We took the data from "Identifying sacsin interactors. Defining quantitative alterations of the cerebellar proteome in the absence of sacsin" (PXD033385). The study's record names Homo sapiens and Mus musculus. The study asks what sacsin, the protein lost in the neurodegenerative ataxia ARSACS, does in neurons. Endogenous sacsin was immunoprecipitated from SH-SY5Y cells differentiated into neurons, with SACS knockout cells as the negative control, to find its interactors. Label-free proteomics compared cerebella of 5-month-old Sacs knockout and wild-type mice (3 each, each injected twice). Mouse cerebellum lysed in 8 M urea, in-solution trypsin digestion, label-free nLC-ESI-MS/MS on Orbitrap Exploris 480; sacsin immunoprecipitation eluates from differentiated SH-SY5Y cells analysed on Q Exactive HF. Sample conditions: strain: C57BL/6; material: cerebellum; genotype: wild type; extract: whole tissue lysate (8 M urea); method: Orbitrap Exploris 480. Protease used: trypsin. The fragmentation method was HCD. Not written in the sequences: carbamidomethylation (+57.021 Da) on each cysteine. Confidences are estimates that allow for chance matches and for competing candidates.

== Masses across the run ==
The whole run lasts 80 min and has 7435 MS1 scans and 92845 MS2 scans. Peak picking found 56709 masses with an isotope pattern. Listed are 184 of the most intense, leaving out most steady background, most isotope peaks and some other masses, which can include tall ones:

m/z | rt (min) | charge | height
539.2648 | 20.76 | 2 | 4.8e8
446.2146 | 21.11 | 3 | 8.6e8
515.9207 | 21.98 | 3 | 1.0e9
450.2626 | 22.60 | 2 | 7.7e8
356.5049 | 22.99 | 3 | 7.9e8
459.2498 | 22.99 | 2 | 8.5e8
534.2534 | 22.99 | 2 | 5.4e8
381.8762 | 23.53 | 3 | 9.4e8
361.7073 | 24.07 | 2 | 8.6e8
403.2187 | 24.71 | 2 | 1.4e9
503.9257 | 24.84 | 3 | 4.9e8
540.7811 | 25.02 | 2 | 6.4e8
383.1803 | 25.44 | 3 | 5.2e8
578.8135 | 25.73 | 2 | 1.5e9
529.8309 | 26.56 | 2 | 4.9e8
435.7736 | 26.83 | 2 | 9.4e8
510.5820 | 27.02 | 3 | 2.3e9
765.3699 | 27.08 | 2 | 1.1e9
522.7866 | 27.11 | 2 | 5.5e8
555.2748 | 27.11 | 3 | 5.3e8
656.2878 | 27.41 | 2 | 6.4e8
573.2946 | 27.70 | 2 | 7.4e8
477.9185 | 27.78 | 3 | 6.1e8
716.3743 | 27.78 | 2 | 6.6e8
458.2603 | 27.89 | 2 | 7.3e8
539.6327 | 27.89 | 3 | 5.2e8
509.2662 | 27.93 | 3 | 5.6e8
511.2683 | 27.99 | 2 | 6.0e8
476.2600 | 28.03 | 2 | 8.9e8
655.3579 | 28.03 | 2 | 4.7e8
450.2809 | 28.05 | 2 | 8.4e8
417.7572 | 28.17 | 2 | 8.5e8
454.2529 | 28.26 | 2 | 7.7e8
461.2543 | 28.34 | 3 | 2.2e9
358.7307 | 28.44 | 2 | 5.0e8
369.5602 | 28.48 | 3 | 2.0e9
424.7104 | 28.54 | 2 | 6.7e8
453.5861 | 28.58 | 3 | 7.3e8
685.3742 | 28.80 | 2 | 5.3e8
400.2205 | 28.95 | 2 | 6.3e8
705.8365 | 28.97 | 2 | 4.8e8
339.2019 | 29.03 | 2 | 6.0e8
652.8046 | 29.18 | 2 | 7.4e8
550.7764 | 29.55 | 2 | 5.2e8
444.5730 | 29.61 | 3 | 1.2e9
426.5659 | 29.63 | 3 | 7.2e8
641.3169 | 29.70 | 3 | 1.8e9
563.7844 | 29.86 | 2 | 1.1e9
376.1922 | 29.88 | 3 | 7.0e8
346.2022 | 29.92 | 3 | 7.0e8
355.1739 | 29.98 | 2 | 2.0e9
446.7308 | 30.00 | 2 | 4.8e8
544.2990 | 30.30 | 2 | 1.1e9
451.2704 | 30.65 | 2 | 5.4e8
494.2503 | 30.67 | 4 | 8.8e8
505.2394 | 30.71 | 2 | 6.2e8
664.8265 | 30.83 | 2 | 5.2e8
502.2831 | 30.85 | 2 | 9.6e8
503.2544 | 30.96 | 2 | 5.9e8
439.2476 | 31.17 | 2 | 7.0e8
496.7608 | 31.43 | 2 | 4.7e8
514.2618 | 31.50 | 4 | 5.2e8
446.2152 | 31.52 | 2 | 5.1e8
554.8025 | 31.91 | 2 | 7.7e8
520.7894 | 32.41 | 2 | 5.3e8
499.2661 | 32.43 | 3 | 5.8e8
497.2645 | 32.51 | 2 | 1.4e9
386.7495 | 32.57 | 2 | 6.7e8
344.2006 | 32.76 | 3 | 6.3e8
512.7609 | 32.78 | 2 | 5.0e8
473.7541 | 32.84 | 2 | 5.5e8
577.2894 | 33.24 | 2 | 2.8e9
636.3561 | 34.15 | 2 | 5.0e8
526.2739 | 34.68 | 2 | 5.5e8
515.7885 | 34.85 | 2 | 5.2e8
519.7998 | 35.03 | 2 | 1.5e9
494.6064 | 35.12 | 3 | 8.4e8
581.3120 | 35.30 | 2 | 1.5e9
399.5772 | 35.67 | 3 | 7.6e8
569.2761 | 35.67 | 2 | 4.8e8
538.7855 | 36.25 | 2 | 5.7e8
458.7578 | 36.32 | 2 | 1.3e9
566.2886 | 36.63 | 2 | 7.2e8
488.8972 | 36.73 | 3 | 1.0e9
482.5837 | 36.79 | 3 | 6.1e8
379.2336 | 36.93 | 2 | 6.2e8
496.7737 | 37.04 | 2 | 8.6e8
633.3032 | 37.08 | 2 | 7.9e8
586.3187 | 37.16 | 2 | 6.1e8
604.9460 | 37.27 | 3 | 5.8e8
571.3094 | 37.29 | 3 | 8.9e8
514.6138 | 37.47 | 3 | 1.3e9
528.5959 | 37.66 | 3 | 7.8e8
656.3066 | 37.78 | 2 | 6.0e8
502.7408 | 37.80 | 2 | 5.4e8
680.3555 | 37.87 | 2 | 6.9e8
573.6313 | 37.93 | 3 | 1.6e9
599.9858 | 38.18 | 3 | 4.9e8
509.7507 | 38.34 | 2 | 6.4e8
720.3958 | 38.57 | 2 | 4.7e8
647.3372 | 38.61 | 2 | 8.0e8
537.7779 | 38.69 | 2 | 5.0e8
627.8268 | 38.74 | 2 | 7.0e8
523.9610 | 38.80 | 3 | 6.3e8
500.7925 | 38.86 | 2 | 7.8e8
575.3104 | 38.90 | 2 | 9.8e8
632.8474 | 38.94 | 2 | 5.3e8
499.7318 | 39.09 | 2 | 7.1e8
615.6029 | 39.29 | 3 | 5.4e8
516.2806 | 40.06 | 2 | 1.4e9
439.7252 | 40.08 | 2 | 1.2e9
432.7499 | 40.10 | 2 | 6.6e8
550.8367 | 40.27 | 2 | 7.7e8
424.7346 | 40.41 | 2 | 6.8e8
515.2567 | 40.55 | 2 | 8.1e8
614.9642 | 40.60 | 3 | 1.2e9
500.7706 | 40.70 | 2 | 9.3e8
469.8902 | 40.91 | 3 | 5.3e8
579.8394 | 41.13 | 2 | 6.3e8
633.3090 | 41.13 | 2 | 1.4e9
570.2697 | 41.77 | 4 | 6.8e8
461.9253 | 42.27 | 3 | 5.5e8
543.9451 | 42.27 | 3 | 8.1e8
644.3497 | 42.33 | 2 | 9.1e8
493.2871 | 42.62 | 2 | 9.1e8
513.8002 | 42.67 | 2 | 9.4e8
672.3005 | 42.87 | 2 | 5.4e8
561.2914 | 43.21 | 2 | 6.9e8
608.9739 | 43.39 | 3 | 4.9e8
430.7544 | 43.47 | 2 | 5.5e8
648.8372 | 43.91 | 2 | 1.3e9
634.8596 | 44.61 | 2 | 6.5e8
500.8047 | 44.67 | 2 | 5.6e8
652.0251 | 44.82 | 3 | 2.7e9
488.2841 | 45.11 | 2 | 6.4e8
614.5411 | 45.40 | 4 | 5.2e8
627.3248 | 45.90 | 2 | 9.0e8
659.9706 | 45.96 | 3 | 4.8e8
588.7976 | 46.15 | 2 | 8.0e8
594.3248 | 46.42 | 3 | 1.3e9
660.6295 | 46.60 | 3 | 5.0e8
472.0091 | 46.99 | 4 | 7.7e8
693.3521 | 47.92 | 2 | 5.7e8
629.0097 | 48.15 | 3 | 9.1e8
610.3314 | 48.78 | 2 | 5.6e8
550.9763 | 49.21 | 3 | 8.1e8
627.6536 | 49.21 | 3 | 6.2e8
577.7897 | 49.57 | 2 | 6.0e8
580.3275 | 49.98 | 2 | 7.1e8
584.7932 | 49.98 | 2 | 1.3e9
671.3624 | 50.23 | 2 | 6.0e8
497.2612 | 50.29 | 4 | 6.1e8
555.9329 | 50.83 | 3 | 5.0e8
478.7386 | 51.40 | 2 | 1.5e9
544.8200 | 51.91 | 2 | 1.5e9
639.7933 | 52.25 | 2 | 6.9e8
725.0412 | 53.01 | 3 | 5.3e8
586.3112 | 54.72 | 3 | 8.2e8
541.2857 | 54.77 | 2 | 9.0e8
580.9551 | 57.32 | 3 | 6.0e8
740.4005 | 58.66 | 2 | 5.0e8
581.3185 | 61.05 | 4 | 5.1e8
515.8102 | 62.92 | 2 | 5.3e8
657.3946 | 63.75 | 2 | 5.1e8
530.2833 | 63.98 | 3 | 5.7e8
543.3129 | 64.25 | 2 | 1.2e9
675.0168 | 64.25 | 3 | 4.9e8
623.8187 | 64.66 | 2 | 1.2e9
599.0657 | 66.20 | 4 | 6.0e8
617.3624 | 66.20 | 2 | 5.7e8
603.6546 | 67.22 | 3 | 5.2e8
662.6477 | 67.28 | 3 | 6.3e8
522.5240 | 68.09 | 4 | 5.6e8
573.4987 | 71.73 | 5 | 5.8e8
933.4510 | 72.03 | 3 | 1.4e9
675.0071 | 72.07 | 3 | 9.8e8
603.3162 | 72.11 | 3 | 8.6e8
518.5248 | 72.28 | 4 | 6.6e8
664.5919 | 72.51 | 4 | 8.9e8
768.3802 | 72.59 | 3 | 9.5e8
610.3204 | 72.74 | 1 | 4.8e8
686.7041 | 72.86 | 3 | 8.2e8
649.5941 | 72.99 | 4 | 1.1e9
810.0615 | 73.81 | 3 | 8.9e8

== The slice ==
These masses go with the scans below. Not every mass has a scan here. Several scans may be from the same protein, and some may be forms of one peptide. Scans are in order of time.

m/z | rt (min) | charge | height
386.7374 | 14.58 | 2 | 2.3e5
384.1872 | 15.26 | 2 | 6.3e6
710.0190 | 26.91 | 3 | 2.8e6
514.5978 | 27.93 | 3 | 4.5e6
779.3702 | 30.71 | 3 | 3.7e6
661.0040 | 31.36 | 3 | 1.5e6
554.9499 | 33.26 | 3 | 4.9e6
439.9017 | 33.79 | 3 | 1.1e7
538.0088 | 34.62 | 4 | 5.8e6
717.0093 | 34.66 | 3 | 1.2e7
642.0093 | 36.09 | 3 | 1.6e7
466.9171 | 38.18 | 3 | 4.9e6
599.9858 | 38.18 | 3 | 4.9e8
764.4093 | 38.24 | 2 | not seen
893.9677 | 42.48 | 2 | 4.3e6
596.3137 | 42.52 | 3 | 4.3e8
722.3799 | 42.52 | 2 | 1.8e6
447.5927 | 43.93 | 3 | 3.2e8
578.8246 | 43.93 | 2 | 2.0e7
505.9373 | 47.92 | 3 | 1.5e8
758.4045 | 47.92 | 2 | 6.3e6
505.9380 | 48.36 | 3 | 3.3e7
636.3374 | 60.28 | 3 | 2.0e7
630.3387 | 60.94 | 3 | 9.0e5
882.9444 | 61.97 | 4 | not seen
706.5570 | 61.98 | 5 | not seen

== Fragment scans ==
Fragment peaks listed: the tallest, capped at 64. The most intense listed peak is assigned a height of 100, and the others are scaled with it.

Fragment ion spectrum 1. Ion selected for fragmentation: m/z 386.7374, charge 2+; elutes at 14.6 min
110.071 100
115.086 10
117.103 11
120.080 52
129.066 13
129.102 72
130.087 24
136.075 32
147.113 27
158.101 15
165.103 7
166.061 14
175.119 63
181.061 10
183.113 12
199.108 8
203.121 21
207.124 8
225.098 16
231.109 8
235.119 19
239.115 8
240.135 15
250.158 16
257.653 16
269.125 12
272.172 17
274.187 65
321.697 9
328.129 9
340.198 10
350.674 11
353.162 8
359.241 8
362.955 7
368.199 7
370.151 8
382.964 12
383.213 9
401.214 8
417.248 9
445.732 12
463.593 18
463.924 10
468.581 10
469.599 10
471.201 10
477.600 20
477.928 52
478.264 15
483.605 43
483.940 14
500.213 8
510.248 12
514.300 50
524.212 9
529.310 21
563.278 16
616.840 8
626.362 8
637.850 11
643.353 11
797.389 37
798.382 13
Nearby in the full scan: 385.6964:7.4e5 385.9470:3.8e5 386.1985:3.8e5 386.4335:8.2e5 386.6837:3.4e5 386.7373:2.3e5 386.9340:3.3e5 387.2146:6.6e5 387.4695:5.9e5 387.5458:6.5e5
Candidate: not identified

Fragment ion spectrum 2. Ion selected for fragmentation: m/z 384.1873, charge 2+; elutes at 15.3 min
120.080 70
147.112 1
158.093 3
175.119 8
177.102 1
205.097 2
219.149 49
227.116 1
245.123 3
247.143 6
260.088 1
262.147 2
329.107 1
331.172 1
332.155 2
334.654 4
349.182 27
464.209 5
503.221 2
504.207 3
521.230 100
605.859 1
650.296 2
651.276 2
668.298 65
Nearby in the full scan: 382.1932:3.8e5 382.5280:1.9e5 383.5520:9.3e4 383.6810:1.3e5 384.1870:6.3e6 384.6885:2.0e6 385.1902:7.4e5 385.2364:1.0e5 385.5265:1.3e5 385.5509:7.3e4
Candidate: VFGDSSR
Assignment confidence: confident
Source protein: Alpha-internexin (Ina, P46660) (or a close relative)
What each peak is:
175.119  y1
262.147  y2
349.182  y3
464.209  y4
521.230  y5
668.298  y6
334.654  y6++
247.143  b2
158.093  y1-NH3
245.123  y2-NH3
331.172  y3-H2O
332.155  y3-NH3
503.221  y5-H2O
504.207  y5-NH3
651.276  y6-NH3
219.149  a2
177.102  internal FG-CO
205.097  internal FG
260.088  internal GDS
120.080  imm F

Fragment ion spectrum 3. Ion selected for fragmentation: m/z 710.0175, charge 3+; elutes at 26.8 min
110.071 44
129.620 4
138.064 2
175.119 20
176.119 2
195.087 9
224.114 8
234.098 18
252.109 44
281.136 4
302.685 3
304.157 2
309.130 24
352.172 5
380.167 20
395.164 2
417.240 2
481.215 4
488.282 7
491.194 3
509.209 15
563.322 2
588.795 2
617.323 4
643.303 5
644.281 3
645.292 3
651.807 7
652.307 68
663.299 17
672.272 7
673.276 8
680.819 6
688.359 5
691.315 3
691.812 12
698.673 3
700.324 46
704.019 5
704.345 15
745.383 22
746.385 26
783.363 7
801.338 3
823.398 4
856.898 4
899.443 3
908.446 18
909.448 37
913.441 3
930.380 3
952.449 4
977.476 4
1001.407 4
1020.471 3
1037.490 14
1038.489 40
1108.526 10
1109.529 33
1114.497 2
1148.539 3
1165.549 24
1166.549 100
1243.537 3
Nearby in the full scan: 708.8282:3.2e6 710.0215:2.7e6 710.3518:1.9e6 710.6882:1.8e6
Candidate: YRRKPMSQEEMEFIQR
Assignment confidence: probable
Source protein: Alpha-ketoglutarate dehydrogenase component 4 (Kgd4, Q9CQX8)
What each peak is:
175.119  y1
563.322  y4
823.398  y6
952.449  y7
302.685  b4++
588.795  b9++
783.363  b12++
856.898  b13++
913.441  b14++
977.476  b15++
704.019  parent-H2O+++
704.345  parent-NH3+++

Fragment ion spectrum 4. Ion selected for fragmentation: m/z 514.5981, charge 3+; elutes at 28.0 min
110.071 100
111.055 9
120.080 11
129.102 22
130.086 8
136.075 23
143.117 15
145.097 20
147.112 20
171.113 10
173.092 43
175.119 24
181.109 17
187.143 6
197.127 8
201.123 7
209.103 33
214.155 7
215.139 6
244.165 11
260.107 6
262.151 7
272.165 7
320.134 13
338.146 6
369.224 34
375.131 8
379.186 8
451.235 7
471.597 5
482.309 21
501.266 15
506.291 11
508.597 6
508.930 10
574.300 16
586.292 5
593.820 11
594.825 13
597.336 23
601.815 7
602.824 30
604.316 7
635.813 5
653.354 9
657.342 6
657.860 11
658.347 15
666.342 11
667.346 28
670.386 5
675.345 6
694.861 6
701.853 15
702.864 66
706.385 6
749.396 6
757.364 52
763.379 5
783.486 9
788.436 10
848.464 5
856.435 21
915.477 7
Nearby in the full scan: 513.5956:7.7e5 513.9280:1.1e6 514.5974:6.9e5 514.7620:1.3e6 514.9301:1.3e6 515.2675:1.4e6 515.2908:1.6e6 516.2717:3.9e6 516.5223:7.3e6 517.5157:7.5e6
Candidate: HAEP[Oxidation]SRVGELFQR
Assignment confidence: likely
Source protein: Alpha-internexin (Ina, P46660), if the peptide is right
What each peak is:
175.119  y1
749.396  y6
848.464  y7
602.824  y10++
667.346  y11++
702.864  y12++
209.103  b2
338.146  b3
675.345  y5-NH3
593.820  y10-H2O++
658.347  y11-H2O++
320.134  b3-H2O
181.109  a2
508.597  parent-H2O+++
110.071  imm H
120.080  imm F
508.930  parent-H2O+++ isotope

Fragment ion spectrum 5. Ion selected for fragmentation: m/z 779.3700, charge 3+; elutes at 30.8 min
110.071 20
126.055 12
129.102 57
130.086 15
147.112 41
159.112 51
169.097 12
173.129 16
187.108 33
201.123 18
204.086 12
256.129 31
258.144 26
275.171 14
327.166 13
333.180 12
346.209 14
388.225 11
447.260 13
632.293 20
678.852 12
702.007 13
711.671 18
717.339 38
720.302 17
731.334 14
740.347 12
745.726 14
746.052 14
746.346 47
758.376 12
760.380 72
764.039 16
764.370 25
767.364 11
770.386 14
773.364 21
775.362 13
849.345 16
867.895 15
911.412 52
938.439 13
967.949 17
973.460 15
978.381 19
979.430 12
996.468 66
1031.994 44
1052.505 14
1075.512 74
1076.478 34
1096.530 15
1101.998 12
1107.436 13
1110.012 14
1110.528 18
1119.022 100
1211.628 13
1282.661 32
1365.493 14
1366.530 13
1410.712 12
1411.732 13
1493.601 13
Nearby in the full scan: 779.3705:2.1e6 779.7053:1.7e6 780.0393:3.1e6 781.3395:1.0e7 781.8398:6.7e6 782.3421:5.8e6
Candidate: VSSAGLSLKKEEEEEEEEAS[Formyl]K
Assignment confidence: probable
Source protein: Alpha-internexin (Ina, P46660)
What each peak is:
147.112  y1
333.180  y3
720.302  y6
849.345  y7
978.381  y8
1107.436  y9
1365.493  y11
1493.601  y12
867.895  y14++
911.412  y15++
967.949  y16++
996.468  y17++
1031.994  y18++
1075.512  y19++
717.339  y19+++
1119.022  y20++
746.346  y20+++
187.108  b2
129.102  y1-H2O
130.086  y1-NH3
1110.012  y20-H2O++
1110.528  y20-NH3++
169.097  b2-H2O
256.129  b3-H2O
327.166  b4-H2O
159.112  a2
773.364  parent-H2O+++
173.129  internal LS-CO
201.123  internal LS
258.144  internal KE

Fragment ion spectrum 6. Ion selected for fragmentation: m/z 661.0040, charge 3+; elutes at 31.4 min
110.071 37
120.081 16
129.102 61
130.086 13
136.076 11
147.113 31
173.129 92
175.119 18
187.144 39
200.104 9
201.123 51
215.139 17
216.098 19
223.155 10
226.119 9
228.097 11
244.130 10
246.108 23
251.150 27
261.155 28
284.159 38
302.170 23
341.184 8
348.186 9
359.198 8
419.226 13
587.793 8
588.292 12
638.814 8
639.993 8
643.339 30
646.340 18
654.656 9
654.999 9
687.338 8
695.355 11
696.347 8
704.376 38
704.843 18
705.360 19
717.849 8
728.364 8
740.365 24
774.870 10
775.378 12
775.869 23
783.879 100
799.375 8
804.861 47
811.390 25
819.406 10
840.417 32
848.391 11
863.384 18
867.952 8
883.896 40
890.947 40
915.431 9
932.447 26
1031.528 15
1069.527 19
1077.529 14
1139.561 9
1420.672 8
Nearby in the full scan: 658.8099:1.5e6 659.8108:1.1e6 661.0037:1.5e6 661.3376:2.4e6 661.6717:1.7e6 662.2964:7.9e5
Candidate: SLTISASGSTTRDPQAFNK
Assignment confidence: confident
Source protein: DmX-like protein 1 (Dmxl1, Q6PNC0)
What each peak is:
147.113  y1
261.155  y2
704.376  y6
819.406  y7
704.843  y13++
740.365  y14++
783.879  y15++
840.417  y16++
890.947  y17++
201.123  b2
302.170  b3
129.102  y1-H2O
130.086  y1-NH3
244.130  y2-NH3
687.338  y6-NH3
774.870  y15-H2O++
284.159  b3-H2O
173.129  a2
654.999  parent-H2O+++
187.144  internal LT-CO
200.104  internal QA
215.139  internal LT
216.098  internal ASG
226.119  internal PQ
228.097  internal SAS-H2O
246.108  internal SAS
120.081  imm F
775.378  y15-H2O++ isotope

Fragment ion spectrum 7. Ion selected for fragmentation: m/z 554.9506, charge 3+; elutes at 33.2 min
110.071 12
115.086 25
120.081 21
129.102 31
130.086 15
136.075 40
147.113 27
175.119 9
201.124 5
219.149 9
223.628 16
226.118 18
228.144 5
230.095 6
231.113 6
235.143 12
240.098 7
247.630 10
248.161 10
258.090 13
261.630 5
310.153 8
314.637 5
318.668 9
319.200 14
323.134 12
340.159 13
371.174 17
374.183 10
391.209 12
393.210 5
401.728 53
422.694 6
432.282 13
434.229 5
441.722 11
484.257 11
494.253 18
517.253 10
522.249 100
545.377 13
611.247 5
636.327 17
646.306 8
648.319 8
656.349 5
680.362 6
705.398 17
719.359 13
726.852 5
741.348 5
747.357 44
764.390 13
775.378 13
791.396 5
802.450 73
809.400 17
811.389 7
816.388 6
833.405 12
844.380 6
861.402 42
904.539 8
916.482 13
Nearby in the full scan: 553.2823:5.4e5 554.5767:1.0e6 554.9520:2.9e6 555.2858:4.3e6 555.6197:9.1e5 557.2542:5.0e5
Candidate: ARYMPQNPCIIATK
Assignment confidence: confident
Source protein: Histone-binding protein RBBP4 (Rbbp4, Q60972)
What each peak is:
147.113  y1
248.161  y2
319.200  y3
432.282  y4
705.398  y6
802.450  y7
401.728  y7++
916.482  y8
228.144  b2
391.209  b3
522.249  b4
261.630  b4++
310.153  b5++
747.357  b6
374.183  b6++
861.402  b7
129.102  y1-H2O
130.086  y1-NH3
393.210  y7-NH3++
844.380  b7-NH3
422.694  b7-NH3++
494.253  a4
833.405  a7
226.118  internal PQ
230.095  internal PC-CO
258.090  internal PC
340.159  internal PQN
371.174  internal PCI
484.257  internal PCII
136.075  imm Y

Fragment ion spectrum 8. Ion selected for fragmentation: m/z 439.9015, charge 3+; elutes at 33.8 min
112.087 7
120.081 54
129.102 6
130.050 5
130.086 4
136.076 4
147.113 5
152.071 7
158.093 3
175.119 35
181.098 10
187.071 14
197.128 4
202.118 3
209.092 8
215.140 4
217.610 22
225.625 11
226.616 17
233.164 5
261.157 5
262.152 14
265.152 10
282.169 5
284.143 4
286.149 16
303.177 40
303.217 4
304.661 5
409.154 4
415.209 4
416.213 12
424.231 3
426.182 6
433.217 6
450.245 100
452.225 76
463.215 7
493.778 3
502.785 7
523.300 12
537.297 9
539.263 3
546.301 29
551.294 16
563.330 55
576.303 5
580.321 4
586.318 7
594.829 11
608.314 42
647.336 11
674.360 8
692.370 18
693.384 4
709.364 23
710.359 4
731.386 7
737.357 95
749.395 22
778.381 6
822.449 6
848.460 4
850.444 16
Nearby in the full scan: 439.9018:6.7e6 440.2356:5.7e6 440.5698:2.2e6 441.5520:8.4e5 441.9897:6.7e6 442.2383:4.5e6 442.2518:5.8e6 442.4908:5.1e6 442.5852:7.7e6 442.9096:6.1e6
Candidate: EPSRVGELFQR
Assignment confidence: confident
Source protein: Alpha-internexin (Ina, P46660)
What each peak is:
175.119  y1
303.177  y2
450.245  y3
225.625  y3++
563.330  y4
282.169  y4++
692.370  y5
749.395  y6
848.460  y7
502.785  y8++
546.301  y9++
594.829  y10++
158.093  y1-NH3
286.149  y2-NH3
433.217  y3-NH3
674.360  y5-H2O
731.386  y6-H2O
493.778  y8-H2O++
537.297  y9-H2O++
586.318  y10-NH3++
209.092  b2-H2O
452.225  b4-H2O
226.616  b4-H2O++
551.294  b5-H2O
608.314  b6-H2O
304.661  b6-H2O++
737.357  b7-H2O
850.444  b8-H2O
187.071  internal GE
112.087  imm R-NH3
120.081  imm F

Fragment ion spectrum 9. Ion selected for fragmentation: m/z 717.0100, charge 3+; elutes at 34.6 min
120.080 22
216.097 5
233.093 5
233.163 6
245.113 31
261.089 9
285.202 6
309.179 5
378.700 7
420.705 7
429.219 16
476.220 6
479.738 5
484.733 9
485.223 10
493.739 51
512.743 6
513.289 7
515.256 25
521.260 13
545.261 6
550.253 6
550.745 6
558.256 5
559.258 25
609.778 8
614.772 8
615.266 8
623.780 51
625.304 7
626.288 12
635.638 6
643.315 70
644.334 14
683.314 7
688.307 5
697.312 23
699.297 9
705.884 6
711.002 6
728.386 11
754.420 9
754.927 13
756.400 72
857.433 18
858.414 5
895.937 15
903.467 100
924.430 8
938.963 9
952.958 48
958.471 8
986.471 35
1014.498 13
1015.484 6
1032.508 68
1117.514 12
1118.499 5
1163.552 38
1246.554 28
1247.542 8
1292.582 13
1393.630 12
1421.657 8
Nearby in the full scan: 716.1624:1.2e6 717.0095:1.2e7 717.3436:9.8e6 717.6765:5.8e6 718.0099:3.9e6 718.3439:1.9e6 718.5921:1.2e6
Candidate: RKPMSQEEMEFIQRGGPE
Assignment confidence: confident
Source protein: Alpha-ketoglutarate dehydrogenase component 4 (Kgd4, Q9CQX8)
What each peak is:
245.113  y2
515.256  y5
643.315  y6
756.400  y7
378.700  y7++
903.467  y8
1032.508  y9
1163.552  y10
1292.582  y11
285.202  b2
728.386  b6
857.433  b7
429.219  b7++
986.471  b8
493.739  b8++
1117.514  b9
559.258  b9++
1246.554  b10
623.780  b10++
1393.630  b11
697.312  b11++
895.937  b14++
952.958  b16++
625.304  y6-H2O
626.288  y6-NH3
1014.498  y9-H2O
1015.484  y9-NH3
420.705  b7-NH3++
484.733  b8-H2O++
485.223  b8-NH3++
550.253  b9-H2O++
550.745  b9-NH3++
614.772  b10-H2O++
615.266  b10-NH3++
688.307  b11-H2O++
958.471  a8
711.002  parent-H2O+++
216.097  internal SQ
233.093  internal EM-CO
261.089  internal EM
120.080  imm F

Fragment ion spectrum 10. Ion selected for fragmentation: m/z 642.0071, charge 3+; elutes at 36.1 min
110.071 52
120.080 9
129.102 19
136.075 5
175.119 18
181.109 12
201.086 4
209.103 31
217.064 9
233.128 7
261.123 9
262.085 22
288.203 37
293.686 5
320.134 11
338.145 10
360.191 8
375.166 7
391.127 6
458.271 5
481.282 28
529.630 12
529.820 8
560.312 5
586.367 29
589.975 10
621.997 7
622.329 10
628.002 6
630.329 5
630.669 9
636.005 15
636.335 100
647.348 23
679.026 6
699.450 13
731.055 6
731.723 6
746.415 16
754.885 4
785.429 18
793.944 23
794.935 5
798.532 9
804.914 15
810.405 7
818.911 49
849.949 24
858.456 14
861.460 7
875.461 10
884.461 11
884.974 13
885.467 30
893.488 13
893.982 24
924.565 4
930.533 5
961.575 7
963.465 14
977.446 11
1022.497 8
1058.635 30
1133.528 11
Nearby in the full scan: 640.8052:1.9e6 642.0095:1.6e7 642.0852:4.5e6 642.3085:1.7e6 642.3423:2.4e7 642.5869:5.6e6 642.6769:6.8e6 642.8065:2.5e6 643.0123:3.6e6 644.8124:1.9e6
Candidate: HAEPSRVGELFQRELR
Assignment confidence: probable
Source protein: Alpha-internexin (Ina, P46660)
What each peak is:
175.119  y1
288.203  y2
481.282  y7++
793.944  y13++
529.630  y13+++
858.456  y14++
893.982  y15++
209.103  b2
338.145  b3
963.465  b9
818.911  b14++
875.461  b15++
785.429  y13-NH3++
849.949  y14-NH3++
884.974  y15-H2O++
885.467  y15-NH3++
320.134  b3-H2O
810.405  b14-NH3++
181.109  a2
636.005  parent-H2O+++
636.335  parent-NH3+++
201.086  internal AE
110.071  imm H
120.080  imm F

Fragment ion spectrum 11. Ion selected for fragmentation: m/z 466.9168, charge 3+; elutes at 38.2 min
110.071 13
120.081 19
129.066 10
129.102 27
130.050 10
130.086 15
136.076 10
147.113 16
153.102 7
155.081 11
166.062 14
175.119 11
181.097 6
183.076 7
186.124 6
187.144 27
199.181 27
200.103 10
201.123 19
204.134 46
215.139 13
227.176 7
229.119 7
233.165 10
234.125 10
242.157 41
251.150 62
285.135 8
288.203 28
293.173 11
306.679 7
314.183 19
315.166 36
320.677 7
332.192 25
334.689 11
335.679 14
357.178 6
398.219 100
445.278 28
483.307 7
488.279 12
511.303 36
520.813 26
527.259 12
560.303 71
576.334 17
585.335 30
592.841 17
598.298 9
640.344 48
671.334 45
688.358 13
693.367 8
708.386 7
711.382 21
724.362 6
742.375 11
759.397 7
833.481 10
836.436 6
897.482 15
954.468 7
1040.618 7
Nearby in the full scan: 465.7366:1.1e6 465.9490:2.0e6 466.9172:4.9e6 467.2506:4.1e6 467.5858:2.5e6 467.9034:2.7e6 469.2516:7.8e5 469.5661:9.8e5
Candidate: IHFIEAQDLQGK
Assignment confidence: confident
Source protein: Extended synaptotagmin-2 (Esyt2, Q3TZZ7)
What each peak is:
147.113  y1
204.134  y2
332.192  y3
445.278  y4
560.303  y5
688.358  y6
759.397  y7
251.150  b2
398.219  b3
511.303  b4
640.344  b5
320.677  b5++
711.382  b6
954.468  b8
129.102  y1-H2O
130.086  y1-NH3
186.124  y2-H2O
314.183  y3-H2O
315.166  y3-NH3
671.334  y6-NH3
335.679  y6-H2O++
742.375  y7-NH3
693.367  b6-H2O
483.307  a4
200.103  internal AQ
201.123  internal DL-CO
229.119  internal DL
285.135  internal HF
357.178  internal QDL
527.259  internal HFIE
110.071  imm H
120.081  imm F

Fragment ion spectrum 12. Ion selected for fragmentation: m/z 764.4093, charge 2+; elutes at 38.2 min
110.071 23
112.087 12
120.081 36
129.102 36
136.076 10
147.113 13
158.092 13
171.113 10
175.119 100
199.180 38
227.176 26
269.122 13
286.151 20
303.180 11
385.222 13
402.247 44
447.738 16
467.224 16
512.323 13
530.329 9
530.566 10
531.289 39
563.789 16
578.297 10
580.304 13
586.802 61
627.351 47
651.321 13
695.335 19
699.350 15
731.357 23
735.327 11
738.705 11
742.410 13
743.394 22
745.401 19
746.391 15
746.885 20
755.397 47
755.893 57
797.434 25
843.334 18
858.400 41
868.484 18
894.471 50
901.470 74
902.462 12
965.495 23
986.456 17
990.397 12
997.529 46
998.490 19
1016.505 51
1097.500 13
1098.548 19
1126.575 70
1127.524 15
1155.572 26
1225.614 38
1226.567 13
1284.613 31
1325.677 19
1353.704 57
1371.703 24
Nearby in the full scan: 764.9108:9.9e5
Candidate: LLERDGLAEEVQR
Assignment confidence: confident
Source protein: Alpha-internexin (Ina, P46660)
What each peak is:
175.119  y1
303.180  y2
402.247  y3
531.289  y4
731.357  y6
901.470  y8
1016.505  y9
586.802  y10++
651.321  y11++
227.176  b2
512.323  b4
627.351  b5
868.484  b8
997.529  b9
1126.575  b10
563.789  b10++
1353.704  b12
158.092  y1-NH3
286.151  y2-NH3
385.222  y3-NH3
998.490  y9-H2O
1155.572  y10-NH3
578.297  y10-NH3++
1284.613  y11-NH3
699.350  y12-NH3++
199.180  a2
755.397  parent-H2O++
755.893  parent-NH3++
171.113  internal GL
112.087  imm R-NH3

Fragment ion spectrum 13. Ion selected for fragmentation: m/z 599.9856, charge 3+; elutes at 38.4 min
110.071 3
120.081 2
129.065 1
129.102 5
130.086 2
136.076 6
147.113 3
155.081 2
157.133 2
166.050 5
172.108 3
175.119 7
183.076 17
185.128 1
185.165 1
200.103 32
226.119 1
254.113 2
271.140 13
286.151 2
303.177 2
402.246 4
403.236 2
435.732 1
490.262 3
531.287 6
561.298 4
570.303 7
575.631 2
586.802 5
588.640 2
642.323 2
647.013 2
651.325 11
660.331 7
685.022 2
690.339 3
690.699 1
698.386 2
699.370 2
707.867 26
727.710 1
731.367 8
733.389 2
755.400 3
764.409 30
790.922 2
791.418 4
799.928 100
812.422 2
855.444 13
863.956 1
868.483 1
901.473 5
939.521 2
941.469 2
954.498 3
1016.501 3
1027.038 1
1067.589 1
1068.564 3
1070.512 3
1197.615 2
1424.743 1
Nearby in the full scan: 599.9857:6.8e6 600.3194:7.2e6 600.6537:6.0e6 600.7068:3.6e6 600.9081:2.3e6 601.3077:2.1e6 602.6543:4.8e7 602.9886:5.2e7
Relative to scan 12, the neutral mass is about 270.13 Da heavier. The peaks in common include that scan's y2, y3, y4, y6, y8, y9, y10++ and y11++.
Candidate: AQALLERDGLAEEVQR
Assignment confidence: confident
Source protein: Alpha-internexin (Ina, P46660)
What each peak is:
175.119  y1
303.177  y2
402.246  y3
531.287  y4
660.331  y5
731.367  y6
901.473  y8
1016.501  y9
586.802  y10++
651.325  y11++
707.867  y12++
764.409  y13++
799.928  y14++
863.956  y15++
200.103  b2
271.140  b3
954.498  b9
1067.589  b10
812.422  b15++
286.151  y2-NH3
642.323  y5-H2O
755.400  y13-H2O++
790.922  y14-H2O++
791.418  y14-NH3++
855.444  y15-NH3++
183.076  b2-NH3
254.113  b3-NH3
561.298  b11-NH3++
690.339  b13-NH3++
172.108  a2
157.133  internal AL-CO
185.128  internal AL

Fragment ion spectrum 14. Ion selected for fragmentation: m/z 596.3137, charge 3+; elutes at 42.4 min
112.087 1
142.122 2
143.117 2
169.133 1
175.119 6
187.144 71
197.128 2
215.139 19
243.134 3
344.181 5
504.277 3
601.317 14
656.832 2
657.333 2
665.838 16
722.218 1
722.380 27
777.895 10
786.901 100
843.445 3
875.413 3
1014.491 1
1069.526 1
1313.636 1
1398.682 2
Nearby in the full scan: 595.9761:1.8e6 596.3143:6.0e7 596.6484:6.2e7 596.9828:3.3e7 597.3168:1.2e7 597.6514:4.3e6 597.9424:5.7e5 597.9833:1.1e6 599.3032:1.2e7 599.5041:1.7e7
Candidate: TIEIEGLRGANESLER
Assignment confidence: confident
Source protein: Alpha-internexin (Ina, P46660)
What each peak is:
175.119  y1
504.277  y4
875.413  y8
601.317  y11++
665.838  y12++
722.380  y13++
786.901  y14++
843.445  y15++
215.139  b2
344.181  b3
1014.491  y9-NH3
1313.636  y12-NH3
656.832  y12-H2O++
777.895  y14-H2O++
197.128  b2-H2O
187.144  a2
243.134  internal IE
112.087  imm R-NH3
657.333  y12-H2O++ isotope

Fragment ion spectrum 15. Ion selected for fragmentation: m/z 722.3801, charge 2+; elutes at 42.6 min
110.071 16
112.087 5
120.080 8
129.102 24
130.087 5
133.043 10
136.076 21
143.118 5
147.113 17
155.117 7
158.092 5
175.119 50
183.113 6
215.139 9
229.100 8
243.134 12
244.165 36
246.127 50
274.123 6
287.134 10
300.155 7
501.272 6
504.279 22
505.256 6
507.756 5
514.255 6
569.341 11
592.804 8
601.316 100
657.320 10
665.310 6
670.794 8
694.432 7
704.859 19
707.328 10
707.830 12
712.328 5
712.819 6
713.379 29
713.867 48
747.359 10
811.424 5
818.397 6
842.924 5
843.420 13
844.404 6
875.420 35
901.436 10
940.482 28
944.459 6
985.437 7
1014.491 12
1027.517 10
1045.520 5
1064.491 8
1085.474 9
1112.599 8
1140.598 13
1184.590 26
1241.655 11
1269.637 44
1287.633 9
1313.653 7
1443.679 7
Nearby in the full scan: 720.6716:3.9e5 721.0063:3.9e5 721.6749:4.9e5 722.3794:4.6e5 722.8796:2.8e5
Relative to scan 14, this peptide measures about 343.17 Da lighter. The two peak together, so the shorter may have broken off the longer in the ion source. The peaks in common include scan 14's y1, y4, y8 and y11++.
Candidate: IEGLRGANESLER
Assignment confidence: confident
Source protein: Alpha-internexin (Ina, P46660)
What each peak is:
175.119  y1
504.279  y4
747.359  y6
818.397  y7
875.420  y8
601.316  y11++
243.134  b2
300.155  b3
569.341  b5
940.482  b9
1027.517  b10
514.255  b10++
1140.598  b11
1269.637  b12
158.092  y1-NH3
287.134  y2-NH3
1014.491  y9-NH3
507.756  y9-NH3++
1184.590  y11-NH3
592.804  y11-NH3++
1313.653  y12-NH3
657.320  y12-NH3++
505.256  b10-H2O++
215.139  a2
1112.599  a11
713.379  parent-H2O++
713.867  parent-NH3++
112.087  imm R-NH3

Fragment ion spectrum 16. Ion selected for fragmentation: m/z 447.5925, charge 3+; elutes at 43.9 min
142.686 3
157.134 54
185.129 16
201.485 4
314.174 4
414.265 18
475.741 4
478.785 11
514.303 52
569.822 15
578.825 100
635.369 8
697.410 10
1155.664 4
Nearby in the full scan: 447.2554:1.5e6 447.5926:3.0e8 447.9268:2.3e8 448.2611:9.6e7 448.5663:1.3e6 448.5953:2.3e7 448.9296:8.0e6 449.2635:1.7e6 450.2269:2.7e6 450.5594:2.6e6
Candidate: ALEAELAALRQR
Assignment confidence: probable
Source protein: Alpha-internexin (Ina, P46660)
What each peak is:
414.265  y7++
478.785  y8++
514.303  y9++
578.825  y10++
635.369  y11++
185.129  b2
314.174  b3
697.410  y6-NH3
569.822  y10-H2O++
157.134  a2

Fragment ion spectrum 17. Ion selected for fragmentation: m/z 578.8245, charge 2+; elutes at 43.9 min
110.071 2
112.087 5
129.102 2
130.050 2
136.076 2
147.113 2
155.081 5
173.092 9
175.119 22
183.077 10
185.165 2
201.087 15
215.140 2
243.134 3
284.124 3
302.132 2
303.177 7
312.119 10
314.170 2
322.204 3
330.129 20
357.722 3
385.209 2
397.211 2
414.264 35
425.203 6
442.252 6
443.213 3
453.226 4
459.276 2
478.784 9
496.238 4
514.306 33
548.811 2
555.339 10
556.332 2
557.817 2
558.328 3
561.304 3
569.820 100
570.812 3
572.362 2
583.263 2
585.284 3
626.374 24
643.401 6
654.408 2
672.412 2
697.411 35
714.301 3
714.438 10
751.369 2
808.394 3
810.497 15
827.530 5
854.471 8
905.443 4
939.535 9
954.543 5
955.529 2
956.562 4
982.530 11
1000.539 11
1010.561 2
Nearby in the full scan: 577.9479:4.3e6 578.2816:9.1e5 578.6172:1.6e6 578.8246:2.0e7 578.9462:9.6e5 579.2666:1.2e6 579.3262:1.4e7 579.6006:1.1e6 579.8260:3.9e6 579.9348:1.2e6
Relative to scan 16, this peptide measures about 184.12 Da lighter. The two peak together, so the shorter may have broken off the longer in the ion source. Shared peaks include scan 16's y7++, y8++ and y9++.
Candidate: EAELAALRQR
Assignment confidence: confident
Source protein: Alpha-internexin (Ina, P46660)
What each peak is:
175.119  y1
303.177  y2
459.276  y3
572.362  y4
643.401  y5
322.204  y5++
714.438  y6
357.722  y6++
414.264  y7++
956.562  y8
478.784  y8++
514.306  y9++
201.087  b2
330.129  b3
443.213  b4
585.284  b6
854.471  b8
982.530  b9
442.252  y3-NH3
555.339  y4-NH3
626.374  y5-NH3
697.411  y6-NH3
810.497  y7-NH3
939.535  y8-NH3
183.077  b2-H2O
312.119  b3-H2O
425.203  b4-H2O
496.238  b5-H2O
173.092  a2
302.132  a3
569.820  parent-H2O++
215.140  internal EL-CO
243.134  internal EL
314.170  internal AEL
385.209  internal AELA
112.087  imm R-NH3

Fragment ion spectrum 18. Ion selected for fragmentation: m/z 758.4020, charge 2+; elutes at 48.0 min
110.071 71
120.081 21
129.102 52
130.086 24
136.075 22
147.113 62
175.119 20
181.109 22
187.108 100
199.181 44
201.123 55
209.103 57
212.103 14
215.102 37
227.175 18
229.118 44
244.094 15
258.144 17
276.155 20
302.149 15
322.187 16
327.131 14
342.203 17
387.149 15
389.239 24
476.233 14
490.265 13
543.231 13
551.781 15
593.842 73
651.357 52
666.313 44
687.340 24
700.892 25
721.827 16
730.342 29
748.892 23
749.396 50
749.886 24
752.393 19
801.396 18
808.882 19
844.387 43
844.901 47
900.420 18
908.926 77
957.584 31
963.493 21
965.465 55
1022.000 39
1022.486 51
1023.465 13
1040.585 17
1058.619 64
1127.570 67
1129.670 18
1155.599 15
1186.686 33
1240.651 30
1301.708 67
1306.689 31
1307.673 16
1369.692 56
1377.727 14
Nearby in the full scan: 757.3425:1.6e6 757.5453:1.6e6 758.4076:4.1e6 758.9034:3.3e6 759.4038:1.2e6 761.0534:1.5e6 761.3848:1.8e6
Candidate: DVDGATLARLDLEK
Assignment confidence: confident
Source protein: Alpha-internexin (Ina, P46660)
What each peak is:
147.113  y1
276.155  y2
389.239  y3
1058.619  y9
1186.686  y11
593.842  y11++
1301.708  y12
651.357  y12++
700.892  y13++
215.102  b2
387.149  b4
1127.570  b11
1240.651  b12
1369.692  b13
129.102  y1-H2O
130.086  y1-NH3
258.144  y2-H2O
187.108  a2
749.396  parent-H2O++
749.886  parent-NH3++
201.123  internal LD-CO
229.118  internal LD
244.094  internal DGA
342.203  internal LDL

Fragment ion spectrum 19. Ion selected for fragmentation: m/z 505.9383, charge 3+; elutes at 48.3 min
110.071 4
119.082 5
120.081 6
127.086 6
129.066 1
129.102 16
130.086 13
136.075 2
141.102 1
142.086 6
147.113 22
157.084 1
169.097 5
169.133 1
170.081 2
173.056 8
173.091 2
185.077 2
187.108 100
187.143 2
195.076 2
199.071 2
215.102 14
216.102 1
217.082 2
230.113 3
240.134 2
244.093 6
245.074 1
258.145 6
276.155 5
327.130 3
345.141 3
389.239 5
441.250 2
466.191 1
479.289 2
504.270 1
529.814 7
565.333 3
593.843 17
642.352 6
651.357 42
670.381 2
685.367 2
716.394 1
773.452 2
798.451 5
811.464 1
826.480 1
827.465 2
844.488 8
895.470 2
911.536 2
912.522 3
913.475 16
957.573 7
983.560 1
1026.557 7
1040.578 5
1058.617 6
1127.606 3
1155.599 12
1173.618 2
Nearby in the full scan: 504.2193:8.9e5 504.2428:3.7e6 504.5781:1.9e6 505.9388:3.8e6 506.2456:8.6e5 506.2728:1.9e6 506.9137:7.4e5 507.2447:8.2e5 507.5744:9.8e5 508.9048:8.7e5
Same neutral mass as scan 18, at another charge and at about the same time. The peaks in common include that scan's b2, y1, y2, y3, y9, y11++ and y12++.
Candidate: DVDGATLARLDLEK
Assignment confidence: confident
Source protein: Alpha-internexin (Ina, P46660)
What each peak is:
147.113  y1
276.155  y2
389.239  y3
504.270  y4
773.452  y6
844.488  y7
957.573  y8
479.289  y8++
1058.617  y9
529.814  y9++
565.333  y10++
593.843  y11++
651.357  y12++
215.102  b2
129.102  y1-H2O
130.086  y1-NH3
258.145  y2-H2O
826.480  y7-H2O
827.465  y7-NH3
642.352  y12-H2O++
187.108  a2
129.066  internal GA
173.056  internal DG
173.091  internal AT
230.113  internal GAT
244.093  internal DGA
345.141  internal DGAT

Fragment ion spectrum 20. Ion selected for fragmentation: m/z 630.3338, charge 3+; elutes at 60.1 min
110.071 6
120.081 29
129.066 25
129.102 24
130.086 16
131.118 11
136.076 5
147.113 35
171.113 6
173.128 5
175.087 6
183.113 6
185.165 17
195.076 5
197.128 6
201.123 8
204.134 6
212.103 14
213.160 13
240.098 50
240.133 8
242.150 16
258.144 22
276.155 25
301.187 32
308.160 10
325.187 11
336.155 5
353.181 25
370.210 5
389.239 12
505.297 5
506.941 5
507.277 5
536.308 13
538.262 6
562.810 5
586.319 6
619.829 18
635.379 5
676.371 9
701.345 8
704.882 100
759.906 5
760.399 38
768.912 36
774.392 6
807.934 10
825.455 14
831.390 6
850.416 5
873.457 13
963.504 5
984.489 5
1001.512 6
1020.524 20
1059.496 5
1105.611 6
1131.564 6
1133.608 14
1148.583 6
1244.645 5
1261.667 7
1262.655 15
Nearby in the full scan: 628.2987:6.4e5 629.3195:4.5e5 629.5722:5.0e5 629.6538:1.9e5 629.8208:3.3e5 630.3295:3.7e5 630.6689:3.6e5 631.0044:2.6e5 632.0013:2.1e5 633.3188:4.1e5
Candidate: [Glu->pyro-Glu]-EQLQGLNDRFAVFIEK
Assignment confidence: likely
Source protein: Alpha-internexin (Ina, P46660), if the peptide is right
What each peak is:
147.113  y1
276.155  y2
389.239  y3
536.308  y4
635.379  y5
505.297  y8++
562.810  y9++
619.829  y10++
676.371  y11++
704.882  y12++
768.912  y13++
825.455  y14++
240.098  b2
353.181  b3
538.262  b5
129.102  y1-H2O
130.086  y1-NH3
258.144  y2-H2O
759.906  y13-H2O++
760.399  y13-NH3++
336.155  b3-NH3
212.103  a2
325.187  a3
171.113  internal GL
242.150  internal QL
370.210  internal QLQ
120.081  imm F

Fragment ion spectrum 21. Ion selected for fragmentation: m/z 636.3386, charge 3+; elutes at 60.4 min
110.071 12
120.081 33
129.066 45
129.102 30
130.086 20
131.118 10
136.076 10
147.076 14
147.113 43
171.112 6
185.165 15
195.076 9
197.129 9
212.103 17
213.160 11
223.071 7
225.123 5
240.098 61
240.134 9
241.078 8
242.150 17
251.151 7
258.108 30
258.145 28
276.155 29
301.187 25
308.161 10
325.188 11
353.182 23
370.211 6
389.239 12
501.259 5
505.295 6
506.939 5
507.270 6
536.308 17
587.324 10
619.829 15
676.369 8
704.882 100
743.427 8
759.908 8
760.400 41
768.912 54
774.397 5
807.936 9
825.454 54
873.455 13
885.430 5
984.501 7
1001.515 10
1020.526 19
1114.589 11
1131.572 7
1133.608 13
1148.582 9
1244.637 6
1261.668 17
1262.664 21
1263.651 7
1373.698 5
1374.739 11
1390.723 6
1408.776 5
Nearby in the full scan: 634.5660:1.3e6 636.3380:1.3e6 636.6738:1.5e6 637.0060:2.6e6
Candidate: EQLQGLNDRFAVFIEK
Assignment confidence: confident
Source protein: Alpha-internexin (Ina, P46660)
What each peak is:
147.113  y1
276.155  y2
389.239  y3
536.308  y4
505.295  y8++
619.829  y10++
676.369  y11++
704.882  y12++
768.912  y13++
825.454  y14++
258.108  b2
129.102  y1-H2O
130.086  y1-NH3
258.145  y2-H2O
759.908  y13-H2O++
760.400  y13-NH3++
240.098  b2-H2O
353.182  b3-H2O
171.112  internal GL
242.150  internal QL
370.211  internal QLQ
120.081  imm F

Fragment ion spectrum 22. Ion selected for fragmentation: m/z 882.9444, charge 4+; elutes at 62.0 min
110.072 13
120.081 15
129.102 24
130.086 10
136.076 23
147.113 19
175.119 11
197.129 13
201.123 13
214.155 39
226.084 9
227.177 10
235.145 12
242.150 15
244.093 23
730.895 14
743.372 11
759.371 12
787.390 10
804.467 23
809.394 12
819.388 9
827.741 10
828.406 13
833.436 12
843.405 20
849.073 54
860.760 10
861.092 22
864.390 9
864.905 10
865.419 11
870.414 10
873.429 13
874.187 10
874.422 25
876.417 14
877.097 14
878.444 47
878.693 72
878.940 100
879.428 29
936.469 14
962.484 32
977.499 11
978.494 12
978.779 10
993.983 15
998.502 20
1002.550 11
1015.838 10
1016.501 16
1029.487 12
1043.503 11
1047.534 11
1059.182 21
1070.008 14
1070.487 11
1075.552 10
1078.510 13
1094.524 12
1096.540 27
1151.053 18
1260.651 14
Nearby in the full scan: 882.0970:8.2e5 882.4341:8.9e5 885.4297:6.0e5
Candidate: QILELEERHSAEVAGYQDSIGQLESDLRNTK
Assignment confidence: probable
Source protein: Alpha-internexin (Ina, P46660)
What each peak is:
147.113  y1
833.436  y7
962.484  y8
1260.651  y11
730.895  y13++
1047.534  y19++
1015.838  y27+++
1096.540  y29+++
242.150  b2
977.499  b17++
1078.510  b19++
1094.524  b29+++
129.102  y1-H2O
130.086  y1-NH3
759.371  b13-NH3++
1070.008  b19-NH3++
214.155  a2
878.444  parent-H2O++++
878.693  parent-NH3++++
110.072  imm H
136.076  imm Y
878.940  parent-NH3++++ isotope

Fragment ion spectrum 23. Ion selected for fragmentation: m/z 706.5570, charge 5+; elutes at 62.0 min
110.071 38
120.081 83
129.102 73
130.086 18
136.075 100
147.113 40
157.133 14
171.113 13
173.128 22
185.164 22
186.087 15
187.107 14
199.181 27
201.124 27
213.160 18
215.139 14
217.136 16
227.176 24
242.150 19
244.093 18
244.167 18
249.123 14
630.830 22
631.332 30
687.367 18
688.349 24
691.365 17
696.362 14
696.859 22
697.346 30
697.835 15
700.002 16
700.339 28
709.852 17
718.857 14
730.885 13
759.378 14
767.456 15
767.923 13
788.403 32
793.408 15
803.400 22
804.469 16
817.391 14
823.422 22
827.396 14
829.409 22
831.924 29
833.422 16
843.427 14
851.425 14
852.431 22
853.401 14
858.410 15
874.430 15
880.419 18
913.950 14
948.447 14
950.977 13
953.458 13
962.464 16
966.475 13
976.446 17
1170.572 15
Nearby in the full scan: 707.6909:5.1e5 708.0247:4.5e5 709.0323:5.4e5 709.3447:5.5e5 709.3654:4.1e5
Same neutral mass as scan 22, in a different charge state and at about the same time. Shared peaks include that scan's b2, y1 and y13++.
Candidate: QILELEERHSAEVAGYQDSIGQLESDLRNTK
Assignment confidence: probable
Source protein: Alpha-internexin (Ina, P46660)
What each peak is:
147.113  y1
630.830  y11++
687.367  y12++
730.885  y13++
788.403  y14++
852.431  y15++
962.464  y17++
242.150  b2
831.924  b15++
129.102  y1-H2O
130.086  y1-NH3
843.427  y15-H2O++
953.458  y17-H2O++
709.852  b12-NH3++
759.378  b13-NH3++
823.422  b15-NH3++
110.071  imm H
136.075  imm Y
631.332  y11++ isotope

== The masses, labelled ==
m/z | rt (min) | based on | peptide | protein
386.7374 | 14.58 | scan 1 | unknown | -
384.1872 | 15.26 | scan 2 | VFGDSSR | Ina (or a close relative)
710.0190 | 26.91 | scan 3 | YRRKPMSQEEMEFIQR | Kgd4
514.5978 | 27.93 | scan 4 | HAEP[Oxidation]SRVGELFQR (uncertain) | Ina, if the peptide is right
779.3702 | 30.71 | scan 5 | VSSAGLSLKKEEEEEEEEAS[Formyl]K | Ina
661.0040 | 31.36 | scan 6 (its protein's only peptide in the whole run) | SLTISASGSTTRDPQAFNK | Dmxl1 (rests on one peptide)
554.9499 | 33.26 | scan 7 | ARYMPQNPCIIATK | Rbbp4
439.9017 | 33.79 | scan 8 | EPSRVGELFQR | Ina
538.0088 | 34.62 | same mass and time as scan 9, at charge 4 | RKPMSQEEMEFIQRGGPE | Kgd4
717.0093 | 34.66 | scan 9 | RKPMSQEEMEFIQRGGPE | Kgd4
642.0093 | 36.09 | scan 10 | HAEPSRVGELFQRELR | Ina
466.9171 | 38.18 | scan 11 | IHFIEAQDLQGK | Esyt2
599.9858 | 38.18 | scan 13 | AQALLERDGLAEEVQR | Ina
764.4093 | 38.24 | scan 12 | LLERDGLAEEVQR | Ina
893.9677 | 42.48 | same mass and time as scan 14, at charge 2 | TIEIEGLRGANESLER | Ina
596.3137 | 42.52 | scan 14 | TIEIEGLRGANESLER | Ina
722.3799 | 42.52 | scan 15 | IEGLRGANESLER | Ina
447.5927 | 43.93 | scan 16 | ALEAELAALRQR | Ina
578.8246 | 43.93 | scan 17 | EAELAALRQR | Ina
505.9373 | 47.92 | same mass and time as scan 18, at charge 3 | DVDGATLARLDLEK | Ina
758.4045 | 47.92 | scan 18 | DVDGATLARLDLEK | Ina
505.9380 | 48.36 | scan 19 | DVDGATLARLDLEK | Ina
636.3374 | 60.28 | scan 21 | EQLQGLNDRFAVFIEK | Ina
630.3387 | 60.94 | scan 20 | [Glu->pyro-Glu]-EQLQGLNDRFAVFIEK (uncertain) | Ina, if the peptide is right
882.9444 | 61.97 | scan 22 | QILELEERHSAEVAGYQDSIGQLESDLRNTK | Ina
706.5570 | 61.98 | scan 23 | QILELEERHSAEVAGYQDSIGQLESDLRNTK | Ina

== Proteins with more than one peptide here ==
- Scans 2, 5, 8, 10, 12, 13, 14, 15, 16, 17, 18, 19, 21, 22 and 23: 13 peptides of Alpha-internexin (Ina, P46660). These scans cover residues 18-24, 96-111, 121-148, 162-177, 202-215, 323-369 and 439-459 of its 501 residues. 1 of the peptides could also come from a close relative. Scans 4 and 20 may belong here too.
- Scans 3 and 9: 2 peptides of Alpha-ketoglutarate dehydrogenase component 4 (Kgd4, Q9CQX8). These scans cover residues 83-102 of its 102 residues.